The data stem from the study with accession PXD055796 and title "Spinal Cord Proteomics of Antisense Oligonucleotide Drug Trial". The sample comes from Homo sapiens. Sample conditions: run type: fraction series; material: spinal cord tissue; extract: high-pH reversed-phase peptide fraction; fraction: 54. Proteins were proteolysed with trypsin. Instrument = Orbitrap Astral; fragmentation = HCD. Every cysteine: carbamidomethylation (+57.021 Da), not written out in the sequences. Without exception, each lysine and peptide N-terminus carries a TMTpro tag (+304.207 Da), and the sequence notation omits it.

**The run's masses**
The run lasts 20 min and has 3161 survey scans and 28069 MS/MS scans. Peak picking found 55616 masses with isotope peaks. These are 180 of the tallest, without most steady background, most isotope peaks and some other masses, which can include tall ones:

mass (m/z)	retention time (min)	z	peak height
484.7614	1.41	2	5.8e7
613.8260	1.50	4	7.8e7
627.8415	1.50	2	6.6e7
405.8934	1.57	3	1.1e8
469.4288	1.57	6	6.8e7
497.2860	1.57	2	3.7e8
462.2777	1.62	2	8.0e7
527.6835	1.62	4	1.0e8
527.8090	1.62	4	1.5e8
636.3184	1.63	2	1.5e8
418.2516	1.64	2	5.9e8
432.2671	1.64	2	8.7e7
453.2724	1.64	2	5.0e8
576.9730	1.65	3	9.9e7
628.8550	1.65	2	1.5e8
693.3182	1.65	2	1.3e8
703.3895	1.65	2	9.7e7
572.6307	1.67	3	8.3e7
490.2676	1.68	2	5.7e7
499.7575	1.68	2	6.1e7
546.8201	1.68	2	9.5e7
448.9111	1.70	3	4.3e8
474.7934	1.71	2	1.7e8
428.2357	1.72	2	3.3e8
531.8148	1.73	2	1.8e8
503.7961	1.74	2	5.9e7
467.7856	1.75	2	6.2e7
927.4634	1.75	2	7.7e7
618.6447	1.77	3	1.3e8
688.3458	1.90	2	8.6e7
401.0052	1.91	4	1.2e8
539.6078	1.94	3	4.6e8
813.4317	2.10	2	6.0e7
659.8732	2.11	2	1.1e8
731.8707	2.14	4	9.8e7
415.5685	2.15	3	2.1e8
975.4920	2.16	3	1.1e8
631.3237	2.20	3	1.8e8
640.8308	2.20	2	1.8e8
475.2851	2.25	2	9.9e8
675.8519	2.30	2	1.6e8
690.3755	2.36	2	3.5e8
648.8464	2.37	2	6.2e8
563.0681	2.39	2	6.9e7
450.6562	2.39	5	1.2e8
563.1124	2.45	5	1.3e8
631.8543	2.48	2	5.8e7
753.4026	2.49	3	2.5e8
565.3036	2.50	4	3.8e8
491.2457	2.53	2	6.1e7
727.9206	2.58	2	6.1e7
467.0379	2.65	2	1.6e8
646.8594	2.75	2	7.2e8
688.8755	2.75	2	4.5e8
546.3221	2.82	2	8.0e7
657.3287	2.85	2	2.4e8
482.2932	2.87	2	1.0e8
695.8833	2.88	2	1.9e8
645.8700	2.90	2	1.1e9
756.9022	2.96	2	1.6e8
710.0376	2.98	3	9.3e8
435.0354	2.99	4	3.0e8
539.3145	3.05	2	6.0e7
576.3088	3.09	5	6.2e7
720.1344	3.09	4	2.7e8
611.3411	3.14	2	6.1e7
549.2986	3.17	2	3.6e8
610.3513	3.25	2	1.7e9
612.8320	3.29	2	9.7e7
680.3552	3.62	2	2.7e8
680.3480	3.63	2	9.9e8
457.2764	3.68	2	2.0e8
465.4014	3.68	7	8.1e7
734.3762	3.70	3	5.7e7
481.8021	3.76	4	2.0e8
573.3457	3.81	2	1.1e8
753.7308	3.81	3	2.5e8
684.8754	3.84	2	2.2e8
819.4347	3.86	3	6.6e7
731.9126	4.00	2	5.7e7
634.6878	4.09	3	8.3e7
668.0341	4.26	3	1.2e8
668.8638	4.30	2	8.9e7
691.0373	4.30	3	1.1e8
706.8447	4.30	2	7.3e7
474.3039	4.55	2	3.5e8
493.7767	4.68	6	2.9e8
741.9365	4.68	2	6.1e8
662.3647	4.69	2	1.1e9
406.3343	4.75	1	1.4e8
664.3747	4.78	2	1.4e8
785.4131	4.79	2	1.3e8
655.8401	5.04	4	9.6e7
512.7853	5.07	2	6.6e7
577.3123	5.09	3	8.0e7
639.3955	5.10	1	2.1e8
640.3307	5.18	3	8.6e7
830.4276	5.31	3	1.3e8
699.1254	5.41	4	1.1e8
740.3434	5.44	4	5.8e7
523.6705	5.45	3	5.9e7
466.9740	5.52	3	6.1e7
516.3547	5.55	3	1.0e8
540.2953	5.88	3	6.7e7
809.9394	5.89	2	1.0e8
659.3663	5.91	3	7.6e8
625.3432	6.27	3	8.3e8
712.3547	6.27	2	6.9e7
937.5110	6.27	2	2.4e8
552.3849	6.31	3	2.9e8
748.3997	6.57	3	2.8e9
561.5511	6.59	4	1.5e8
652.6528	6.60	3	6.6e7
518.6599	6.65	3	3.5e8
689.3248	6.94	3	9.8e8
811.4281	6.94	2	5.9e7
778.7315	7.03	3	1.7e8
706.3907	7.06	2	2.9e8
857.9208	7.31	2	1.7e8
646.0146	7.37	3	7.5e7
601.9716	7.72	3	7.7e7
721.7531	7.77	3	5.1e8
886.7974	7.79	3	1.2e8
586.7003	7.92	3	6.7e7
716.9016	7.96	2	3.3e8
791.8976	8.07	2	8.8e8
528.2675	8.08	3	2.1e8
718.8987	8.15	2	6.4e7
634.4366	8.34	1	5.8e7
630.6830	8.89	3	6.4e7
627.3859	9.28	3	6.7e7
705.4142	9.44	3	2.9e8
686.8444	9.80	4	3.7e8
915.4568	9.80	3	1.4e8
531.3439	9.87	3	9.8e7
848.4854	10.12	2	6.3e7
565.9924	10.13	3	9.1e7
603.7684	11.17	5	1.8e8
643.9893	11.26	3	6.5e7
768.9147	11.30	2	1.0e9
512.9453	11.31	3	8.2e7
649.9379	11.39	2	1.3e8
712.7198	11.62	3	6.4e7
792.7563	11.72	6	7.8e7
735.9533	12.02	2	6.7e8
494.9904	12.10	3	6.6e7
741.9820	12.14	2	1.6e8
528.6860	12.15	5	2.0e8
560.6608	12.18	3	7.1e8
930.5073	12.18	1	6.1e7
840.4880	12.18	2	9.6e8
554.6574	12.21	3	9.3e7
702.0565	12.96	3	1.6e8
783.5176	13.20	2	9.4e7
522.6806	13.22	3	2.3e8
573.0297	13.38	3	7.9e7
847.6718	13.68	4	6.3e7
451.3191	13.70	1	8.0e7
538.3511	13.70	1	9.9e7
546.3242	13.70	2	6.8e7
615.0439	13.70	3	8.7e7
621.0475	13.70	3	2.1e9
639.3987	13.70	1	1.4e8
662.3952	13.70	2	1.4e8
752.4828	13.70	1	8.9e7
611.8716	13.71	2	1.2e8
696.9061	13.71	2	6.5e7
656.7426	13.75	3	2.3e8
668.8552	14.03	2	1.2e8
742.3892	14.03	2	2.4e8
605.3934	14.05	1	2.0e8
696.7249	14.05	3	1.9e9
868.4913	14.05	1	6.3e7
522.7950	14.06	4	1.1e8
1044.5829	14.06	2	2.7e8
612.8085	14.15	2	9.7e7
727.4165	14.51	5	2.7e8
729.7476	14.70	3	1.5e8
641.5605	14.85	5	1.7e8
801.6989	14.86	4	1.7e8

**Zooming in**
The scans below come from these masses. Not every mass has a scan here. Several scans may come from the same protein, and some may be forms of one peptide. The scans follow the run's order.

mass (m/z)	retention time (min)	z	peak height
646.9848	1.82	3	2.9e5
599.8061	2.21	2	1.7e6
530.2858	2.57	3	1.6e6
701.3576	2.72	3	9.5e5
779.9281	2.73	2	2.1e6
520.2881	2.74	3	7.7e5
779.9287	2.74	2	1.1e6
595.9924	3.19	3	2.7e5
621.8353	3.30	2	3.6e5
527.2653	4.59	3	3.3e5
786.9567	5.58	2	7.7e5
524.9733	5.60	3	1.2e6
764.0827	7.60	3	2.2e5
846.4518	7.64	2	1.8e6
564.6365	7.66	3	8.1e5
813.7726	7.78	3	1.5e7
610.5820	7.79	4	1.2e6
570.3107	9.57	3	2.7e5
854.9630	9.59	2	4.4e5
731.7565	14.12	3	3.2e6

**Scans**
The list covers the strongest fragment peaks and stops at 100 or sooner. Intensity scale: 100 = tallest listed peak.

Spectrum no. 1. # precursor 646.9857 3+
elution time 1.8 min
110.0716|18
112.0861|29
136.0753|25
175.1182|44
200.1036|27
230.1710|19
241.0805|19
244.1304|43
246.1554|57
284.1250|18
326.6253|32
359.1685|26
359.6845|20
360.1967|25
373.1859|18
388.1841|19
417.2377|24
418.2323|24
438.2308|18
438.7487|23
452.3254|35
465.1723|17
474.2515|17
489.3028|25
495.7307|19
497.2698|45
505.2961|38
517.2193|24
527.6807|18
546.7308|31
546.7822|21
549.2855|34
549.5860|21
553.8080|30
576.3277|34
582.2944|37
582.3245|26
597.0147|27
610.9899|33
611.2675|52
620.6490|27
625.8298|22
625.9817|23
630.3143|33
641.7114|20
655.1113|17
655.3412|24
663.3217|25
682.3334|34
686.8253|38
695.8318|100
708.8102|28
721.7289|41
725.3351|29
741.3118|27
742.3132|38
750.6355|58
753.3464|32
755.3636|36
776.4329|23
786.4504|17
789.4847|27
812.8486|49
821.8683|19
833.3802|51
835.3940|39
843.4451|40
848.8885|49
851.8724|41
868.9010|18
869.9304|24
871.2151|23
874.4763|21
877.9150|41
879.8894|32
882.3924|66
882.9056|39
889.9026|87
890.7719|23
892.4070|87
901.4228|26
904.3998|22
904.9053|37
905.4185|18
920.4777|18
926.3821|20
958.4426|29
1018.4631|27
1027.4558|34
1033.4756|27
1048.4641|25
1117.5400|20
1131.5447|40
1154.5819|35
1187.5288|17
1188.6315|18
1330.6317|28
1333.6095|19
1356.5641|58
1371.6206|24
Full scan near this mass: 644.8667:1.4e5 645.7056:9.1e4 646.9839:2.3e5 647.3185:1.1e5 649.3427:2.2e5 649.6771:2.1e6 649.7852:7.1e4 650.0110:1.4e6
Sequences that fit:
- EDVSRPCQSWAGSR (very likely, 90%)
From: NMDA receptor synaptonuclear signaling and neuronal migration factor (NSMF, Q6X4W1)
Marked peaks: 695.8318 y12++ | 175.1182 y1+ | 1131.5447 b7-NH3+ | 882.9056 b13++ | 686.8253 y12-H2O++ | 682.3334 b9++ | 549.2855 b2+ | 630.3143 b8-NH3++ | 753.3464 y13++ | 112.0861 imm(R-NH3) | 1048.4641 y9+ | 663.3217 y6+ | 373.1859 y4-NH3+ | 1187.5288 y10-NH3+

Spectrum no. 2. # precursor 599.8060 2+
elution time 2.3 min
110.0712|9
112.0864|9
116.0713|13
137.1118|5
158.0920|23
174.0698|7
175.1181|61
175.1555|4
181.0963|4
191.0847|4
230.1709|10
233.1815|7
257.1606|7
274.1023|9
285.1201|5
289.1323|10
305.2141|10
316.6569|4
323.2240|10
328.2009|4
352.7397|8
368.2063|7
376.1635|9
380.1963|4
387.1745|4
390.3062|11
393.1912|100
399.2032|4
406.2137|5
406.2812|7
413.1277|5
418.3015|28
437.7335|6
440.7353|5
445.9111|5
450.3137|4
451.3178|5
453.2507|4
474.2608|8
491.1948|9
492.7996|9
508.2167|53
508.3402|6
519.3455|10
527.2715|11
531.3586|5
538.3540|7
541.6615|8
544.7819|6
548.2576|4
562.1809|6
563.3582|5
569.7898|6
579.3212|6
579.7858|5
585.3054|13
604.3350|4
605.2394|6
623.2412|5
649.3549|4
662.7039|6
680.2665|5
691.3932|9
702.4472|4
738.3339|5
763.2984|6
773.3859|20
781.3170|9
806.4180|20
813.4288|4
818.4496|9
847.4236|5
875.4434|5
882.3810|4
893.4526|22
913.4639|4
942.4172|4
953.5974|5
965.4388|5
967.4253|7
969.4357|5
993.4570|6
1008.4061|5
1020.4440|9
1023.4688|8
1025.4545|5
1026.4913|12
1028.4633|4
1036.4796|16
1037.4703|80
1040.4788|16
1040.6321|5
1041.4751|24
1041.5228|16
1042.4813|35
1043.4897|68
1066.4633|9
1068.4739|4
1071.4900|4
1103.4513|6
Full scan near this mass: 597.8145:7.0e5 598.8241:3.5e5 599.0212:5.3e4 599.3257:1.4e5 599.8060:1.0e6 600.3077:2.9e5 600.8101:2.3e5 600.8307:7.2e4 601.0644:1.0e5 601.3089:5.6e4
Sequences that fit:
- ITGDDSMR (near certain, 99%)
From: Filamin-C (FLNC, Q14315)
Marked peaks: 393.1912 y3+ | 175.1181 y1+ | 508.2167 y4+ | 418.3015 b1+ | 158.0920 y1-NH3+ | 893.4526 b6+ | 806.4180 b5+ | 390.3062 a1+ | 305.2141 tag ion | 519.3455 b2+ | 289.1323 y2-NH3+ | 491.1948 y4-NH3+ | 781.3170 y7+ | 691.3932 b4+ | 376.1635 y3-NH3+ | 274.1023 internal TGD | 112.0864 imm(R-NH3) | 763.2984 y7-H2O+ | 605.2394 y5-H2O+ | 875.4434 b6-H2O+ | 680.2665 y6+ | 623.2412 y5+

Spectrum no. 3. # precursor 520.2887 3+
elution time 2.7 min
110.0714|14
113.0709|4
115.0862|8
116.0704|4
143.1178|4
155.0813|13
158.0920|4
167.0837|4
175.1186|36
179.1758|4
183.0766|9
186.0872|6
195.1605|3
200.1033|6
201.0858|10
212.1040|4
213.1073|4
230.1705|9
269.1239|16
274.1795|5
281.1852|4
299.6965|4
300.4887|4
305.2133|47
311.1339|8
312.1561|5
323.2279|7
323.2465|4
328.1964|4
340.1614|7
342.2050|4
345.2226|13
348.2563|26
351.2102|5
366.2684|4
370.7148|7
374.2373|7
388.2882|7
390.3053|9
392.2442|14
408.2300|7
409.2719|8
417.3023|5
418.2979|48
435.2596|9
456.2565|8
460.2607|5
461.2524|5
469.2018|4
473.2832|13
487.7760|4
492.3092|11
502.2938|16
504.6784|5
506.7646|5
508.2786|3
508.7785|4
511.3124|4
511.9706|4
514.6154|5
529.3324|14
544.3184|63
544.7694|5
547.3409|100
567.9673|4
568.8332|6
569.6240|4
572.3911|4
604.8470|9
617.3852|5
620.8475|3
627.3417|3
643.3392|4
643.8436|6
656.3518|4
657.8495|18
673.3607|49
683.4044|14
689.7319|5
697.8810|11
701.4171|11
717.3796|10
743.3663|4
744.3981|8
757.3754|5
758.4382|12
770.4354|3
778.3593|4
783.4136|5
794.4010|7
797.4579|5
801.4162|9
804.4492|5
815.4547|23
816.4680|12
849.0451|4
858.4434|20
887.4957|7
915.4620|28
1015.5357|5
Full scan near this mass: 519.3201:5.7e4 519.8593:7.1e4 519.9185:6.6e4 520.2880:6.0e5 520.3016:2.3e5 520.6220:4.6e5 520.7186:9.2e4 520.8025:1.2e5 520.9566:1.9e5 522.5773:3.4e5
Sequences that fit:
- LEPGGGAEAQAVR (near certain, 99%)
From: Filamin-C (FLNC, Q14315)
Marked peaks: 547.3409 b2+ | 544.3184 y5+ | 673.3607 y6+ | 418.2979 b1+ | 305.2133 tag ion | 175.1186 y1+ | 915.4620 y10+ | 815.4547 b6+ | 858.4434 y9+ | 269.1239 internal PGGG | 683.4044 b4-H2O+ | 529.3324 b2-H2O+ | 155.0813 internal PG | 473.2832 y4+ | 345.2226 y3+ | 758.4382 b5+ | 701.4171 b4+ | 201.0858 internal AE | 801.4162 y8+ | 390.3053 a1+ | 183.0766 internal AE-H2O | 456.2565 y4-NH3+ | 744.3981 y7+ | 340.1614 internal PGGGA | 200.1033 internal AQ | 186.0872 internal GGA | 783.4136 y8-H2O+ | 514.6154 prec-NH3+++ | 506.7646 y11++ | 1015.5357 b8+ | 212.1040 internal PGG | 469.2018 internal PGGGAE | 158.0920 y1-NH3+ | 328.1964 y3-NH3+

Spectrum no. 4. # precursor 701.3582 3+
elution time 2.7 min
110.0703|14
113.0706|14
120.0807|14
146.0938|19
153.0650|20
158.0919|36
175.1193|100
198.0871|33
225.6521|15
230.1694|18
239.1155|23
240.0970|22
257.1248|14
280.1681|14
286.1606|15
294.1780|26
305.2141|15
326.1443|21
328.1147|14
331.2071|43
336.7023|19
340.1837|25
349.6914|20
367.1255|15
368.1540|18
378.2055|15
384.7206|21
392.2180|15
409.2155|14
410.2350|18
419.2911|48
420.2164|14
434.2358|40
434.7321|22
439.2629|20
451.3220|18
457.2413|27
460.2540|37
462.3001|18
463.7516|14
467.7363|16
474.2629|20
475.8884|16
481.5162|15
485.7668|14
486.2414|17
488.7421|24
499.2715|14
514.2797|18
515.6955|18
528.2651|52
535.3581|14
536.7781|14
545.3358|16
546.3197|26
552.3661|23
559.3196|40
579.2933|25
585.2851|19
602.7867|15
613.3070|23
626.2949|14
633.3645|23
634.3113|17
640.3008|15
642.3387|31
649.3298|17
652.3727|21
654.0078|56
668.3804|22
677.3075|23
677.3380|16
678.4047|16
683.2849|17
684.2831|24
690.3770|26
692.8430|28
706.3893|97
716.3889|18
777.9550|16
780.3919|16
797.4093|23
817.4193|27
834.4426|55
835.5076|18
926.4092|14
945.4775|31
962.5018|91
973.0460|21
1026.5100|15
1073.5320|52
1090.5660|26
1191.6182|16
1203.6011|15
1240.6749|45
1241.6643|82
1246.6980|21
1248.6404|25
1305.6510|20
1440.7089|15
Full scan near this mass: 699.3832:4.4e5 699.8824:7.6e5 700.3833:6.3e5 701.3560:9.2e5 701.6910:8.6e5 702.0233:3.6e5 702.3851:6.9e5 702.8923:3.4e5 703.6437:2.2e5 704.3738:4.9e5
Sequences that fit:
- R(cit)TSM(ox)GGTQQQFVEGVR (very likely, 90%)
From: Catenin beta-1 (CTNNB1, P35222)
Marked peaks: 175.1193 y1+ | 706.3893 y6+ | 962.5018 y8+ | 834.4426 y7+ | 1073.5320 y9-NH3+ | 331.2071 y3+ | 559.3196 y5+ | 460.2540 y4+ | 158.0919 y1-NH3+ | 945.4775 y8-NH3+ | 817.4193 y7-NH3+ | 1090.5660 y9+ | 546.3197 b2-NH3+ | 1248.6404 y11+ | 797.4093 b4+ | 633.3645 b3-NH3+ | 1305.6510 y12+ | 462.3001 b1+ | 1191.6182 y10+ | 545.3358 b2-H2O+ | 780.3919 b4-NH3+ | 305.2141 tag ion | 280.1681 y5++ | 535.3581 a2+ | 120.0807 imm(F) | 626.2949 b9-NH3++ | 536.7781 y9-H2O++ | 409.2155 y7-NH3++

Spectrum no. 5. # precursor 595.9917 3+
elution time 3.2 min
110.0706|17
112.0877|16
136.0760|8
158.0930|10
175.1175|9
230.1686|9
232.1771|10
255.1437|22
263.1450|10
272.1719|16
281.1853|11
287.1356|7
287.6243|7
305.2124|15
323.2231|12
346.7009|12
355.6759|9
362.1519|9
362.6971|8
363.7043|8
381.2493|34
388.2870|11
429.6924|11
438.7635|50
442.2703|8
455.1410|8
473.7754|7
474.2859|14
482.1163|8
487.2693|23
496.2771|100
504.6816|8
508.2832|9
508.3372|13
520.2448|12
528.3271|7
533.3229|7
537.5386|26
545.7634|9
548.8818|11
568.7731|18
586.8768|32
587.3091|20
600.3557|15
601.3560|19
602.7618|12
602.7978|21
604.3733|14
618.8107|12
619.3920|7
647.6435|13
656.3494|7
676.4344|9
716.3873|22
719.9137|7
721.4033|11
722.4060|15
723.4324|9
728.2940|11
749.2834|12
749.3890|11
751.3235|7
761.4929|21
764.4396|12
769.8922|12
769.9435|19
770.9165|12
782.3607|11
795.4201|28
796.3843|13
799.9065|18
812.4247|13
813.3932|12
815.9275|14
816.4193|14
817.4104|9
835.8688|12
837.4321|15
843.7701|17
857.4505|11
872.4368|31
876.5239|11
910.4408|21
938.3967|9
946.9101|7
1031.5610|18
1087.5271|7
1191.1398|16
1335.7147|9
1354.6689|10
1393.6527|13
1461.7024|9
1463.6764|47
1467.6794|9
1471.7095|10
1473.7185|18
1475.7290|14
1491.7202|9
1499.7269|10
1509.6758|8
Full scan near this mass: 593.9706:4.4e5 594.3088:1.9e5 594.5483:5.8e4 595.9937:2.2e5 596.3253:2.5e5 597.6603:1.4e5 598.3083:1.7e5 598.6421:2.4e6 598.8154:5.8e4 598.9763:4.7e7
Sequences that fit:
- EVFDN(deam)DGKPR (near certain, 99%)
From: Protein phosphatase 3 catalytic subunit alpha (PPP3CA, Q08209)
Marked peaks: 496.2771 y6++ | 438.7635 y5++ | 381.2493 y4++ | 795.4201 b4+ | 487.2693 y6-H2O++ | 255.1437 y2-NH3+ | 910.4408 b5+ | 761.4929 y4+ | 272.1719 y2+ | 112.0877 imm(R-NH3) | 305.2124 tag ion | 618.8107 y8-NH3++ | 876.5239 y5+ | 749.3890 b8-NH3++ | 158.0930 y1-NH3+ | 175.1175 y1+ | 533.3229 b2+

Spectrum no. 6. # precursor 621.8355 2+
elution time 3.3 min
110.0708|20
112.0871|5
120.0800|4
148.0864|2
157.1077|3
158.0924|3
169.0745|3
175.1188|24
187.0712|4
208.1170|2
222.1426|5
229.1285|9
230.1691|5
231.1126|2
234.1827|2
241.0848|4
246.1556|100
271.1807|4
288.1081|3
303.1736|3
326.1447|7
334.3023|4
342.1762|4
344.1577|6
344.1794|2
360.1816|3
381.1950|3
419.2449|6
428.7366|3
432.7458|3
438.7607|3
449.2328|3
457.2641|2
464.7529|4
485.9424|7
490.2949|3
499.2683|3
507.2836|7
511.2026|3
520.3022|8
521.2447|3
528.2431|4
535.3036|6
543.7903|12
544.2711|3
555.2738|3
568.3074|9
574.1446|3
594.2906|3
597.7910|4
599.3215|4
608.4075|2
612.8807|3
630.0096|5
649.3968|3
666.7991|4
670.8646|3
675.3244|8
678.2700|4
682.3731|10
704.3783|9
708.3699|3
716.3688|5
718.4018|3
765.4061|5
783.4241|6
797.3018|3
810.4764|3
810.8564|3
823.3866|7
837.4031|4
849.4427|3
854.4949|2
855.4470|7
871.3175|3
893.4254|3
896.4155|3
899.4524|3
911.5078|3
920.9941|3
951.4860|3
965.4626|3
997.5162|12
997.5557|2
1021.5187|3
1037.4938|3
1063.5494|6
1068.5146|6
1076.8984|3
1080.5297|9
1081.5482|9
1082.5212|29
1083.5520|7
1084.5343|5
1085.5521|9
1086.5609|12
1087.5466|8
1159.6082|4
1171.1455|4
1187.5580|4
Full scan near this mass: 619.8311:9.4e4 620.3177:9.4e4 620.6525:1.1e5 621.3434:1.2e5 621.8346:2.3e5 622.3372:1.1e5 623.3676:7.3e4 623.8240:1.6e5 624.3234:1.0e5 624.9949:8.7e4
Sequences that fit:
- TEFTVDAR (near certain, 99%)
From: Filamin-C (FLNC, Q14315)
Marked peaks: 246.1556 y2+ | 175.1188 y1+ | 997.5162 b6+ | 682.3731 b3+ | 229.1285 y2-NH3+ | 535.3036 b2+ | 344.1577 y3-NH3+ | 783.4241 b4+ | 765.4061 b4-H2O+ | 112.0871 imm(R-NH3) | 837.4031 y7+ | 120.0800 imm(F) | 158.0924 y1-NH3+ | 708.3699 y6+ | 544.2711 y5-NH3+ | 157.1077 y1-H2O+

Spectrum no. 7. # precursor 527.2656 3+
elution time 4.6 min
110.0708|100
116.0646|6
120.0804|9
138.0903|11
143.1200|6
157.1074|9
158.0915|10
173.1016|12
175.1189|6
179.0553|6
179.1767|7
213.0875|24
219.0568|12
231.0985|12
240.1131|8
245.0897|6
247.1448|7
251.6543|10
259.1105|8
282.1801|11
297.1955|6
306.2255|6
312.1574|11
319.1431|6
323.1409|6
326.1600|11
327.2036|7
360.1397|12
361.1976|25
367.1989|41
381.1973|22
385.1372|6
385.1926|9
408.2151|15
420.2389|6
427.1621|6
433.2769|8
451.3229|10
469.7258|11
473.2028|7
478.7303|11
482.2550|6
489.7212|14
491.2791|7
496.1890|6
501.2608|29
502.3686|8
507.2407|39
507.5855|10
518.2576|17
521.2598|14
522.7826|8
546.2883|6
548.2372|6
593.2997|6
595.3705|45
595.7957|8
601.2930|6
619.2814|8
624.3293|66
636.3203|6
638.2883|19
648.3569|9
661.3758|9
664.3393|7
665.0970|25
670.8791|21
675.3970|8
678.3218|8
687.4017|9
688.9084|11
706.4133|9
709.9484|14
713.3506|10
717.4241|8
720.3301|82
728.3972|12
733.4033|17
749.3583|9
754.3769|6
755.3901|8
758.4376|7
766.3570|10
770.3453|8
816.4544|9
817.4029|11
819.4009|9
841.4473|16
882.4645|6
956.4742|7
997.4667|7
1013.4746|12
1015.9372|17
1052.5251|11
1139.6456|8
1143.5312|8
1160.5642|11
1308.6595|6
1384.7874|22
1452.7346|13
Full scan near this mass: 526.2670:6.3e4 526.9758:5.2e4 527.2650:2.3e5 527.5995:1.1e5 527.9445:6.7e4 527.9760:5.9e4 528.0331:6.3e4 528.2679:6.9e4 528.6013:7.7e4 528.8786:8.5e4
Sequences that fit:
- DFGHVTEEWR (near certain, 99%)
From: Synaptotagmin-1 (SYT1, P21579)
Marked peaks: 110.0708 imm(H) | 720.3301 y5+ | 624.3293 b3+ | 507.2407 y8++ | 361.1976 y2+ | 381.1973 b4++ | 521.2598 prec-H2O+++ | 360.1397 internal TEE | 1013.4746 y8+ | 478.7303 y7++ | 469.7258 y7-H2O++ | 158.0915 y1-NH3+ | 120.0804 imm(F) | 157.1074 y1-H2O+ | 819.4009 y6+ | 619.2814 y4+ | 1143.5312 y9-NH3+ | 601.2930 b8-H2O++ | 175.1189 y1+ | 420.2389 b1+

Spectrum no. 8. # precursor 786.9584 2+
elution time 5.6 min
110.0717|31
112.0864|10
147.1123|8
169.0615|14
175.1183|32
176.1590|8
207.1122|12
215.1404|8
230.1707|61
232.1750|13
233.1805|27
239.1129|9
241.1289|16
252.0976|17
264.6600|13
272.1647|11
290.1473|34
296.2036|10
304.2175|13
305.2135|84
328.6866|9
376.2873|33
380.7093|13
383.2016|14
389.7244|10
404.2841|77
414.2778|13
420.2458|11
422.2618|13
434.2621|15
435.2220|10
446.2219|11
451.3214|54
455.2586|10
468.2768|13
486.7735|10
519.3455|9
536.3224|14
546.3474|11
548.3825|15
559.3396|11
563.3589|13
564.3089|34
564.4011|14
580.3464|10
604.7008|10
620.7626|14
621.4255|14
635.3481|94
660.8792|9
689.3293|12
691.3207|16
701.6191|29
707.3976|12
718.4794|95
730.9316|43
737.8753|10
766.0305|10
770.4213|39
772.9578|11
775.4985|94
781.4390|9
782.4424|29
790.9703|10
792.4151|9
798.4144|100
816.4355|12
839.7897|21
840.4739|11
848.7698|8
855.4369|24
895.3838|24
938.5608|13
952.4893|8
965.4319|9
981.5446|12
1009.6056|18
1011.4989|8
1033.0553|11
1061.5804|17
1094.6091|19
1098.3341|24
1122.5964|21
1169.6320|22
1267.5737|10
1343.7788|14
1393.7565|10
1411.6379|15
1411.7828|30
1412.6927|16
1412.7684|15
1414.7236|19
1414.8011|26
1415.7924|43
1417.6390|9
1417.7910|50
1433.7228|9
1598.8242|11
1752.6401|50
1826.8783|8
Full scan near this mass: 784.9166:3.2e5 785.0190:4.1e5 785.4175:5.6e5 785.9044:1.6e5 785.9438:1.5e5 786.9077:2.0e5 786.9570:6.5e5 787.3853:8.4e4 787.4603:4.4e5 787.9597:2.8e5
Sequences that fit:
- VCAYGPGLK (near certain, 99%)
From: Filamin-C (FLNC, Q14315)
Marked peaks: 798.4144 b4+ | 718.4794 y4+ | 775.4985 y5+ | 635.3481 b3+ | 305.2135 tag ion | 404.2841 b1+ | 451.3214 y1+ | 770.4213 a4+ | 564.3089 b2+ | 376.2873 a1+ | 855.4369 b5+ | 1169.6320 y8+ | 1122.5964 b8+ | 1009.6056 y7+ | 621.4255 y3+ | 564.4011 y2+ | 536.3224 a2+ | 938.5608 y6+ | 952.4893 b6+

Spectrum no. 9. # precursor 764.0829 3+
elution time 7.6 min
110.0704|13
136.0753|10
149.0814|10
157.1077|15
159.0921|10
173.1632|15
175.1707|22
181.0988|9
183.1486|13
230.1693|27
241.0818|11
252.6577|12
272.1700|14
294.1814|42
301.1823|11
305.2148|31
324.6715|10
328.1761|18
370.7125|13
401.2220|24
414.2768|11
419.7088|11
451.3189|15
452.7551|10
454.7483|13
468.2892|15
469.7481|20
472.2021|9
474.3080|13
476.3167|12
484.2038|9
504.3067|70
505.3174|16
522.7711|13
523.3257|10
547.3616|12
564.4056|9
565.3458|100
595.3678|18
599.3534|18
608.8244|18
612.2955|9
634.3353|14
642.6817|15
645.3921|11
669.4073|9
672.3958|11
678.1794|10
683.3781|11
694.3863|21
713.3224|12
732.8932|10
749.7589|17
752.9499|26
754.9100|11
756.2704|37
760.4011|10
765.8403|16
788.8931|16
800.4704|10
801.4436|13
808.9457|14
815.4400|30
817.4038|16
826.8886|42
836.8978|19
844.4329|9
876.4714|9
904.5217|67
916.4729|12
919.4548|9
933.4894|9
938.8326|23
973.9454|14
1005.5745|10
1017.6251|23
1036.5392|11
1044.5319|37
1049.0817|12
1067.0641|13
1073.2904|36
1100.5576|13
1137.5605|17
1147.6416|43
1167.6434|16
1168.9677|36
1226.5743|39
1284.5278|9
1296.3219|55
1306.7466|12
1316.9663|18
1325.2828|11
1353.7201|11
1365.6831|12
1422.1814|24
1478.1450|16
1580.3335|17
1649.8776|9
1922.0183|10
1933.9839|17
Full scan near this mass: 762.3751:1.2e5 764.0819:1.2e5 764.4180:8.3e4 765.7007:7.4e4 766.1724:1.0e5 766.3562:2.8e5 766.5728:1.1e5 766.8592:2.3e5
Sequences that fit:
- QAPAEDQVAATPLEPPVPR (near certain, 99%)
From: Diacylglycerol kinase gamma (DGKG, P49619)
Marked peaks: 565.3458 y5+ | 504.3067 b2+ | 904.5217 y8+ | 1147.6416 y11+ | 294.1814 internal PPV | 1044.5319 b7+ | 305.2148 tag ion | 694.3863 y6+ | 157.1077 y1-H2O+ | 468.2892 y4+ | 272.1700 y2+ | 801.4436 b5+ | 476.3167 a2+ | 916.4729 b6+ | 672.3958 b4+ | 1005.5745 y9+ | 472.2021 internal EDQV

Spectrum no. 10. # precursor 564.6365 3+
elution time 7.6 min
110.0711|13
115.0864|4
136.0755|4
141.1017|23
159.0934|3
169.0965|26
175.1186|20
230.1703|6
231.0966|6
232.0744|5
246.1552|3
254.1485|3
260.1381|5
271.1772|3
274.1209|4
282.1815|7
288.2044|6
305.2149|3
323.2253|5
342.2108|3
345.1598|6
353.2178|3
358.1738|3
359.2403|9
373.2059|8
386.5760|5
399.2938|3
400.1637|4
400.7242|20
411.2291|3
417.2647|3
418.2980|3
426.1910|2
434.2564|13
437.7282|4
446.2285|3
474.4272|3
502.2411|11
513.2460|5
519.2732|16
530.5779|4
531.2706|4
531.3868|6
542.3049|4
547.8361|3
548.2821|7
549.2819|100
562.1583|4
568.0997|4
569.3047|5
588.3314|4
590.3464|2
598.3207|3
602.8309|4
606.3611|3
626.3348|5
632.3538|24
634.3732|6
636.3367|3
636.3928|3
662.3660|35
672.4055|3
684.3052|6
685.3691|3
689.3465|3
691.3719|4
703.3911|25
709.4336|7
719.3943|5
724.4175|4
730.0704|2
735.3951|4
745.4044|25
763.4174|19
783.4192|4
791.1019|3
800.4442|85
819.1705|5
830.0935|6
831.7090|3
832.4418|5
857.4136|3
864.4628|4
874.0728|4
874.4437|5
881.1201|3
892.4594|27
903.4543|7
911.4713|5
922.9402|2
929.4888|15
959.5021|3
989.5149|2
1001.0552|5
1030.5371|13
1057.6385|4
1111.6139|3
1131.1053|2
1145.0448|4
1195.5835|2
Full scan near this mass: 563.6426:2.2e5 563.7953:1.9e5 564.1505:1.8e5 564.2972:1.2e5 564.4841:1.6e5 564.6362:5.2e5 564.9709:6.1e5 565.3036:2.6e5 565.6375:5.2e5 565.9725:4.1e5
Sequences that fit:
- EDITEPAICALR (near certain, 99%)
From: Catenin beta-1 (CTNNB1, P35222)
Marked peaks: 549.2819 b2+ | 800.4442 y7+ | 662.3660 b3+ | 892.4594 b5+ | 169.0965 internal PA | 703.3911 y6+ | 745.4044 b4-H2O+ | 632.3538 y5+ | 141.1017 internal PA-CO | 400.7242 y7++ | 175.1186 y1+ | 763.4174 b4+ | 519.2732 y4+ | 929.4888 y8+ | 1030.5371 y9+ | 434.2564 b1+ | 502.2411 y4-NH3+ | 359.2403 y3+ | 282.1815 internal PAI | 634.3732 a3+ | 345.1598 internal AIC | 231.0966 internal TE | 288.2044 y2+ | 513.2460 internal PAICA | 260.1381 y4++ | 874.4437 b5-H2O+ | 911.4713 y8-H2O+ | 626.3348 internal PAICAL | 232.0744 internal CA | 531.2706 b2-H2O+ | 274.1209 internal IC | 864.4628 a5+ | 783.4192 y7-NH3+ | 342.2108 y3-NH3+ | 305.2149 tag ion | 271.1772 y2-NH3+ | 989.5149 b6+

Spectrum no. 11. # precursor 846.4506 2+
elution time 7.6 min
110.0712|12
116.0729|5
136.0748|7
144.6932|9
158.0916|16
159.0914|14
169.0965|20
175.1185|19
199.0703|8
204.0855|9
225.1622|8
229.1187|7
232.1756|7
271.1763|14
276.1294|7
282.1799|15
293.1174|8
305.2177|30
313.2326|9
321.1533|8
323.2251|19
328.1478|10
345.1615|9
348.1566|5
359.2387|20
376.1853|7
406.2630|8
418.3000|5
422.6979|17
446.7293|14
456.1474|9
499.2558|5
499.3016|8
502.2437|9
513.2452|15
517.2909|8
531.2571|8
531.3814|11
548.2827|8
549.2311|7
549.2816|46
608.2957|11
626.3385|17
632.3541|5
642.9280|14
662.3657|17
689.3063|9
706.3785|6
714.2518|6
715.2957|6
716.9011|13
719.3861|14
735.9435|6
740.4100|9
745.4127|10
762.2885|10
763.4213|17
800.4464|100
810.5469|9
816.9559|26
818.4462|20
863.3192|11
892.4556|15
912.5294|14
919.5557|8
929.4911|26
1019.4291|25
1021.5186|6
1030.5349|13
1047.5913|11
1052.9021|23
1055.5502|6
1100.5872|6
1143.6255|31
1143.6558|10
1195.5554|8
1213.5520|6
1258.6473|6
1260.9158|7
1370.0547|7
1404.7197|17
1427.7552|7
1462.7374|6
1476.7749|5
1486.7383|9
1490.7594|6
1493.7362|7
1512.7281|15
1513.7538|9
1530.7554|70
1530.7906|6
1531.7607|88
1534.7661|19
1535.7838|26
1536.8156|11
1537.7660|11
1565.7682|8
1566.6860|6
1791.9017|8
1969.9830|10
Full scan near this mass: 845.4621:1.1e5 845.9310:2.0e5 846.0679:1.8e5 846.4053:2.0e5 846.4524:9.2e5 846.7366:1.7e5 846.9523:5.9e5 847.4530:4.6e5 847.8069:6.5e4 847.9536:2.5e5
The same neutral mass as scan 10, at another charge and at about the same time. Recurring here: that scan's b4+, b5+, y1+, y3+, y5+, y7+, y8+ and y9+.
Sequences that fit:
- EDITEPAICALR (near certain, 99%)
From: Catenin beta-1 (CTNNB1, P35222)
Marked peaks: 800.4464 y7+ | 549.2816 b2+ | 1143.6255 y10+ | 929.4911 y8+ | 359.2387 y3+ | 175.1185 y1+ | 1404.7197 b10+ | 763.4213 b4+ | 662.3657 b3+ | 158.0916 y1-NH3+ | 513.2452 internal PAICA | 892.4556 b5+ | 282.1799 internal PAI | 271.1763 y2-NH3+ | 1030.5349 y9+ | 328.1478 internal TEP | 745.4127 b4-H2O+ | 502.2437 y4-NH3+ | 345.1615 internal AIC | 406.2630 a1+ | 1258.6473 y11+ | 632.3541 y5+

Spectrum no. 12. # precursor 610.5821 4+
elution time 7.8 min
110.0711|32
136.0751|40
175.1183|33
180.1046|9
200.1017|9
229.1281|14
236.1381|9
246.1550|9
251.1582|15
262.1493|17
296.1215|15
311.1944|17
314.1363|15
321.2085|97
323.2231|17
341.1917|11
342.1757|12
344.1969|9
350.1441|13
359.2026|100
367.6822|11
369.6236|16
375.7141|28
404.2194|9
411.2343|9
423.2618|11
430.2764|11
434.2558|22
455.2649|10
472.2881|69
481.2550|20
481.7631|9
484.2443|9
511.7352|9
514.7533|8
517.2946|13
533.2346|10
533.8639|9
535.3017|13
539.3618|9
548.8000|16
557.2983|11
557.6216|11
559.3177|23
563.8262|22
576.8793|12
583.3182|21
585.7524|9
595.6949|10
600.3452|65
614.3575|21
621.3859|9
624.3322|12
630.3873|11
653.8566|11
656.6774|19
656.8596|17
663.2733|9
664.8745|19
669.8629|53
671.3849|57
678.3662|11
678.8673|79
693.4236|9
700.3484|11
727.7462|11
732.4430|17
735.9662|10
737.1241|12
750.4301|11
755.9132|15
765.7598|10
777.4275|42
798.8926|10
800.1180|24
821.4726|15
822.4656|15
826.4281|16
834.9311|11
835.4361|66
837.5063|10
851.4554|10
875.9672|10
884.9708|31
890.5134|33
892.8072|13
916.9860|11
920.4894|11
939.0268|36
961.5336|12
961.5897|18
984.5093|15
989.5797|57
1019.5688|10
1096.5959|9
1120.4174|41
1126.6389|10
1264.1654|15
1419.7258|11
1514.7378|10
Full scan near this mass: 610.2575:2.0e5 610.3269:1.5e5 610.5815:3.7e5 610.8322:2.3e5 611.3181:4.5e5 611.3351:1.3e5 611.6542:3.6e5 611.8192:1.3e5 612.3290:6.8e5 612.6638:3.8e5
Sequences that fit:
- ETIELVHTEPTDVAQLPSR (near certain, 99%)
From: Twinfilin-2 (TWF2, Q6IBS0)
Marked peaks: 359.2026 y3+ | 678.8673 b9++ | 472.2881 y4+ | 835.4361 b12++ | 600.3452 y5+ | 671.3849 y6+ | 989.5797 b6+ | 669.8629 b9-H2O++ | 777.4275 b4+ | 890.5134 b5+ | 175.1183 y1+ | 110.0711 imm(H) | 884.9708 b13++ | 563.8262 b7++ | 434.2558 b1+ | 583.3182 y5-NH3+ | 961.5897 a6+ | 262.1493 y2+ | 826.4281 b12-H2O++ | 984.5093 b15++ | 296.1215 internal PTD-H2O | 314.1363 internal PTD | 517.2946 b2-H2O+ | 535.3017 b2+ | 342.1757 y3-NH3+ | 341.1917 y3-H2O+ | 920.4894 b14++ | 455.2649 y4-NH3+ | 1126.6389 b7+ | 875.9672 b13-H2O++ | 484.2443 y13+++ | 180.1046 y3++ | 200.1017 internal AQ

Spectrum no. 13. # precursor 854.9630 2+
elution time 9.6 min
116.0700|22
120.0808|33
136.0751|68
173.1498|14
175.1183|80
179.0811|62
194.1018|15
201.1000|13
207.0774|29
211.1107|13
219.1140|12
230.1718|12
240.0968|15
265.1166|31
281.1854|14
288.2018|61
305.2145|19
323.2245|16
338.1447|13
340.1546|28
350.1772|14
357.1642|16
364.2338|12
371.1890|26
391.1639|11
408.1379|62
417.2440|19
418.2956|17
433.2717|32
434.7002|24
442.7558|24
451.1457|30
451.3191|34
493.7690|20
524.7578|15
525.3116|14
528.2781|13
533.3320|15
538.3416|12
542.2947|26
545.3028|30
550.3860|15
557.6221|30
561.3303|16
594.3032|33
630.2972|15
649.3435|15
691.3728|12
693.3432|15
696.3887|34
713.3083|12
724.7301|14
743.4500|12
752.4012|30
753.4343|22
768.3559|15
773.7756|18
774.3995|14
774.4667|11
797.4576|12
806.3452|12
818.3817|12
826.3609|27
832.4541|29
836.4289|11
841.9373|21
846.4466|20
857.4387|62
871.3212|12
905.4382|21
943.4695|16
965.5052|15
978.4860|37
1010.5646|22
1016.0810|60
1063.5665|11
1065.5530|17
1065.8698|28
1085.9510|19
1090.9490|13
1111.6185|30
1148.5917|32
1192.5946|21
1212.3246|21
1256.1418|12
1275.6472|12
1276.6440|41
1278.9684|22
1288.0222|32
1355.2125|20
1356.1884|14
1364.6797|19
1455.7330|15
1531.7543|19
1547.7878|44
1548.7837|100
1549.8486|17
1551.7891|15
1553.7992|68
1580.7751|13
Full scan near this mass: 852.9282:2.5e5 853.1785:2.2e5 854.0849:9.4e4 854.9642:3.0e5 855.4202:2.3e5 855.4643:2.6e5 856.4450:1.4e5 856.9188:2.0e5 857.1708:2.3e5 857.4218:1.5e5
Sequences that fit:
- QQFEEVVQELR (near certain, 99%)
From: Pleckstrin homology domain-containing family D member 1 (PLEKHD1, A6NEE1)
Marked peaks: 175.1183 y1+ | 288.2018 y2+ | 1276.6440 y10+ | 120.0808 imm(F) | 433.2717 b1+ | 1148.5917 y9+ | 545.3028 y4+ | 846.4466 prec-NH3++ | 417.2440 y3+ | 305.2145 tag ion | 1065.5530 b6+ | 561.3303 b2+ | 533.3320 a2+ | 528.2781 y4-NH3+ | 1275.6472 b8-NH3+ | 691.3728 b3-NH3+

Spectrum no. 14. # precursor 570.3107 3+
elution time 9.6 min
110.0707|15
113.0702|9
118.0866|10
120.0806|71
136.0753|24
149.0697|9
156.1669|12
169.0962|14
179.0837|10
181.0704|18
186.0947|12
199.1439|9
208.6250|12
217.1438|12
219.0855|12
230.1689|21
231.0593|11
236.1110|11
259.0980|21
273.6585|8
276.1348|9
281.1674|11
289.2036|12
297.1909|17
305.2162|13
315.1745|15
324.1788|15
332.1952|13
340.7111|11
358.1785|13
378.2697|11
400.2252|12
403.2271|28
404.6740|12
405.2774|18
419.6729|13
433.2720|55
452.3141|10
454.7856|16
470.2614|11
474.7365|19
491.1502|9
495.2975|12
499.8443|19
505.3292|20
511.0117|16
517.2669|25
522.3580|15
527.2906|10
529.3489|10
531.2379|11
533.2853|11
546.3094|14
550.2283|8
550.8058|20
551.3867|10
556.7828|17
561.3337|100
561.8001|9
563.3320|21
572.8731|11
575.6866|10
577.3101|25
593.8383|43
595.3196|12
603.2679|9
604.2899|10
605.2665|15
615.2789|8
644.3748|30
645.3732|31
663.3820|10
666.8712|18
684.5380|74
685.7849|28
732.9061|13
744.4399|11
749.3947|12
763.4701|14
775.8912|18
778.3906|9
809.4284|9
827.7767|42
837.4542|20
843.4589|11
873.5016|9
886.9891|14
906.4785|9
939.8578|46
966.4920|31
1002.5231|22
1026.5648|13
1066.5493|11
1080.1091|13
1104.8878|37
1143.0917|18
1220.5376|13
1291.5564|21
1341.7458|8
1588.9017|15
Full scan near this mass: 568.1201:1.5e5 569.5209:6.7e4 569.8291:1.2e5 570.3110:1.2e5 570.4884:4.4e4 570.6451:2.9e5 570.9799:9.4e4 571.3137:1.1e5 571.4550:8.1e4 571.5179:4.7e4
Sequences that fit:
- QQFEEVVQELR (near certain, 98%)
From: Pleckstrin homology domain-containing family D member 1 (PLEKHD1, A6NEE1)
Marked peaks: 561.3337 b2+ | 120.0806 imm(F) | 433.2720 b1+ | 966.4920 b5+ | 644.3748 y5+ | 837.4542 b4+ | 405.2774 a1+ | 305.2162 tag ion | 400.2252 y3-NH3+ | 527.2906 y4-H2O+

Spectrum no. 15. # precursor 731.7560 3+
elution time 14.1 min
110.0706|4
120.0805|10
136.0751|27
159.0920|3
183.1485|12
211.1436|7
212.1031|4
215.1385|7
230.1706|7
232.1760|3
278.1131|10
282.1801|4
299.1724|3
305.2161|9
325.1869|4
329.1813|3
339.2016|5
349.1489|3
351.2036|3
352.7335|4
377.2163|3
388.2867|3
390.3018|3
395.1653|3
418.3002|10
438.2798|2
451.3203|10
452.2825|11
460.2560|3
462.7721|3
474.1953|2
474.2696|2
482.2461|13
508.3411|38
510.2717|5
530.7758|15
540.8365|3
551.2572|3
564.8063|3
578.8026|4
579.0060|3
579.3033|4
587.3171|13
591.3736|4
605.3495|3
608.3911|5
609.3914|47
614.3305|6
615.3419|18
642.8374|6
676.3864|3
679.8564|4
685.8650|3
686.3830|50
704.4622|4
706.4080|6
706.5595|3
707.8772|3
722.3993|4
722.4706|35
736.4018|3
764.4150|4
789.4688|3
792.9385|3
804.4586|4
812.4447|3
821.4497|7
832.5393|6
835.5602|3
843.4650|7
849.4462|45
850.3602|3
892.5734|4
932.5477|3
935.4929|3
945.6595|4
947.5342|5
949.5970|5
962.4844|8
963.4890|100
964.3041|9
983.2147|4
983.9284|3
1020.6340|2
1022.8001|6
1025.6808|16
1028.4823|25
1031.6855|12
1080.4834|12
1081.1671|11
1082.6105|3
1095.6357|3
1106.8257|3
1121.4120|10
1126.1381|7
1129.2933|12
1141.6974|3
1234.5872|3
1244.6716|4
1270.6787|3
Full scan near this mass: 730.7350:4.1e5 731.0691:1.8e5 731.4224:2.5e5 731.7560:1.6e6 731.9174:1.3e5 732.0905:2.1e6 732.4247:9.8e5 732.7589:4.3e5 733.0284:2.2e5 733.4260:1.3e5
Sequences that fit:
- FYAYNPLAGGLLTGK (near certain, 99%)
From: Aflatoxin B1 aldehyde reductase member 2 (AKR7A2, O43488) (or a close relative)
Marked peaks: 963.4890 b5+ | 686.3830 b3+ | 609.3914 y3+ | 849.4462 b4+ | 508.3411 y2+ | 722.4706 y4+ | 136.0751 imm(Y) | 615.3419 b2+ | 183.1485 internal PL-CO | 452.2825 b1+ | 451.3203 y1+ | 278.1131 internal YN | 120.0805 imm(F) | 305.2161 tag ion | 215.1385 internal LT | 821.4497 a4+ | 211.1436 internal PL | 949.5970 y7+ | 339.2016 internal PLAG | 282.1801 internal PLA | 352.7335 y4-H2O++ | 892.5734 y6+ | 325.1869 internal NPL | 212.1031 internal NP | 1244.6716 b8+ | 704.4622 y4-H2O+ | 591.3736 y3-H2O+ | 935.4929 a5+ | 349.1489 internal AYN | 835.5602 y5+ | 299.1724 internal LAGG | 438.2798 y6-NH3++ | 1020.6340 y8+

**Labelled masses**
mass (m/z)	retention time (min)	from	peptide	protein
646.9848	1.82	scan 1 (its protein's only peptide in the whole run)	EDVSRPCQSWAGSR	NSMF (rests on one peptide)
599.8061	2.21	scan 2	ITGDDSMR	FLNC
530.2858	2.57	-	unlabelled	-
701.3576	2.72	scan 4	R(cit)TSM(ox)GGTQQQFVEGVR	CTNNB1
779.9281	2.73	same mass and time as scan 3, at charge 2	LEPGGGAEAQAVR	FLNC
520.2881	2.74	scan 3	LEPGGGAEAQAVR	FLNC
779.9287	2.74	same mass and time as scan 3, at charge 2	LEPGGGAEAQAVR	FLNC
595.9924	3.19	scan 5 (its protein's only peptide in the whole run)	EVFDN(deam)DGKPR	PPP3CA (rests on one peptide)
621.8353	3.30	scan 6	TEFTVDAR	FLNC
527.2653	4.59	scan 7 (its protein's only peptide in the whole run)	DFGHVTEEWR	SYT1 (rests on one peptide)
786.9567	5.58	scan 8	VCAYGPGLK	FLNC
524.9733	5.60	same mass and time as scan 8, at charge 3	VCAYGPGLK	FLNC
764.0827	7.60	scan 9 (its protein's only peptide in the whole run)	QAPAEDQVAATPLEPPVPR	DGKG (rests on one peptide)
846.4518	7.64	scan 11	EDITEPAICALR	CTNNB1
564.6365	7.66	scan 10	EDITEPAICALR	CTNNB1
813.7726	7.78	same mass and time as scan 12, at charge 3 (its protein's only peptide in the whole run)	ETIELVHTEPTDVAQLPSR	TWF2 (rests on one peptide)
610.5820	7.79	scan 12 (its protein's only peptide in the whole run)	ETIELVHTEPTDVAQLPSR	TWF2 (rests on one peptide)
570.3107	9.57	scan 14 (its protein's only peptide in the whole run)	QQFEEVVQELR	PLEKHD1 (rests on one peptide)
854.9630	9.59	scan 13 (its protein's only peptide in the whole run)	QQFEEVVQELR	PLEKHD1 (rests on one peptide)
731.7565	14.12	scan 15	FYAYNPLAGGLLTGK	AKR7A2 (or a close relative)

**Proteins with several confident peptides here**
- Scans 2, 3, 6 and 8: 4 peptides of Filamin-C (FLNC, Q14315). These scans cover residues 1015-1027, 1065-1073, 1271-1278 and 1946-1953 of its 2725 residues.
- Scans 4, 10 and 11: 2 peptides of Catenin beta-1 (CTNNB1, P35222). These scans cover residues 458-469 and 550-565 of its 781 residues.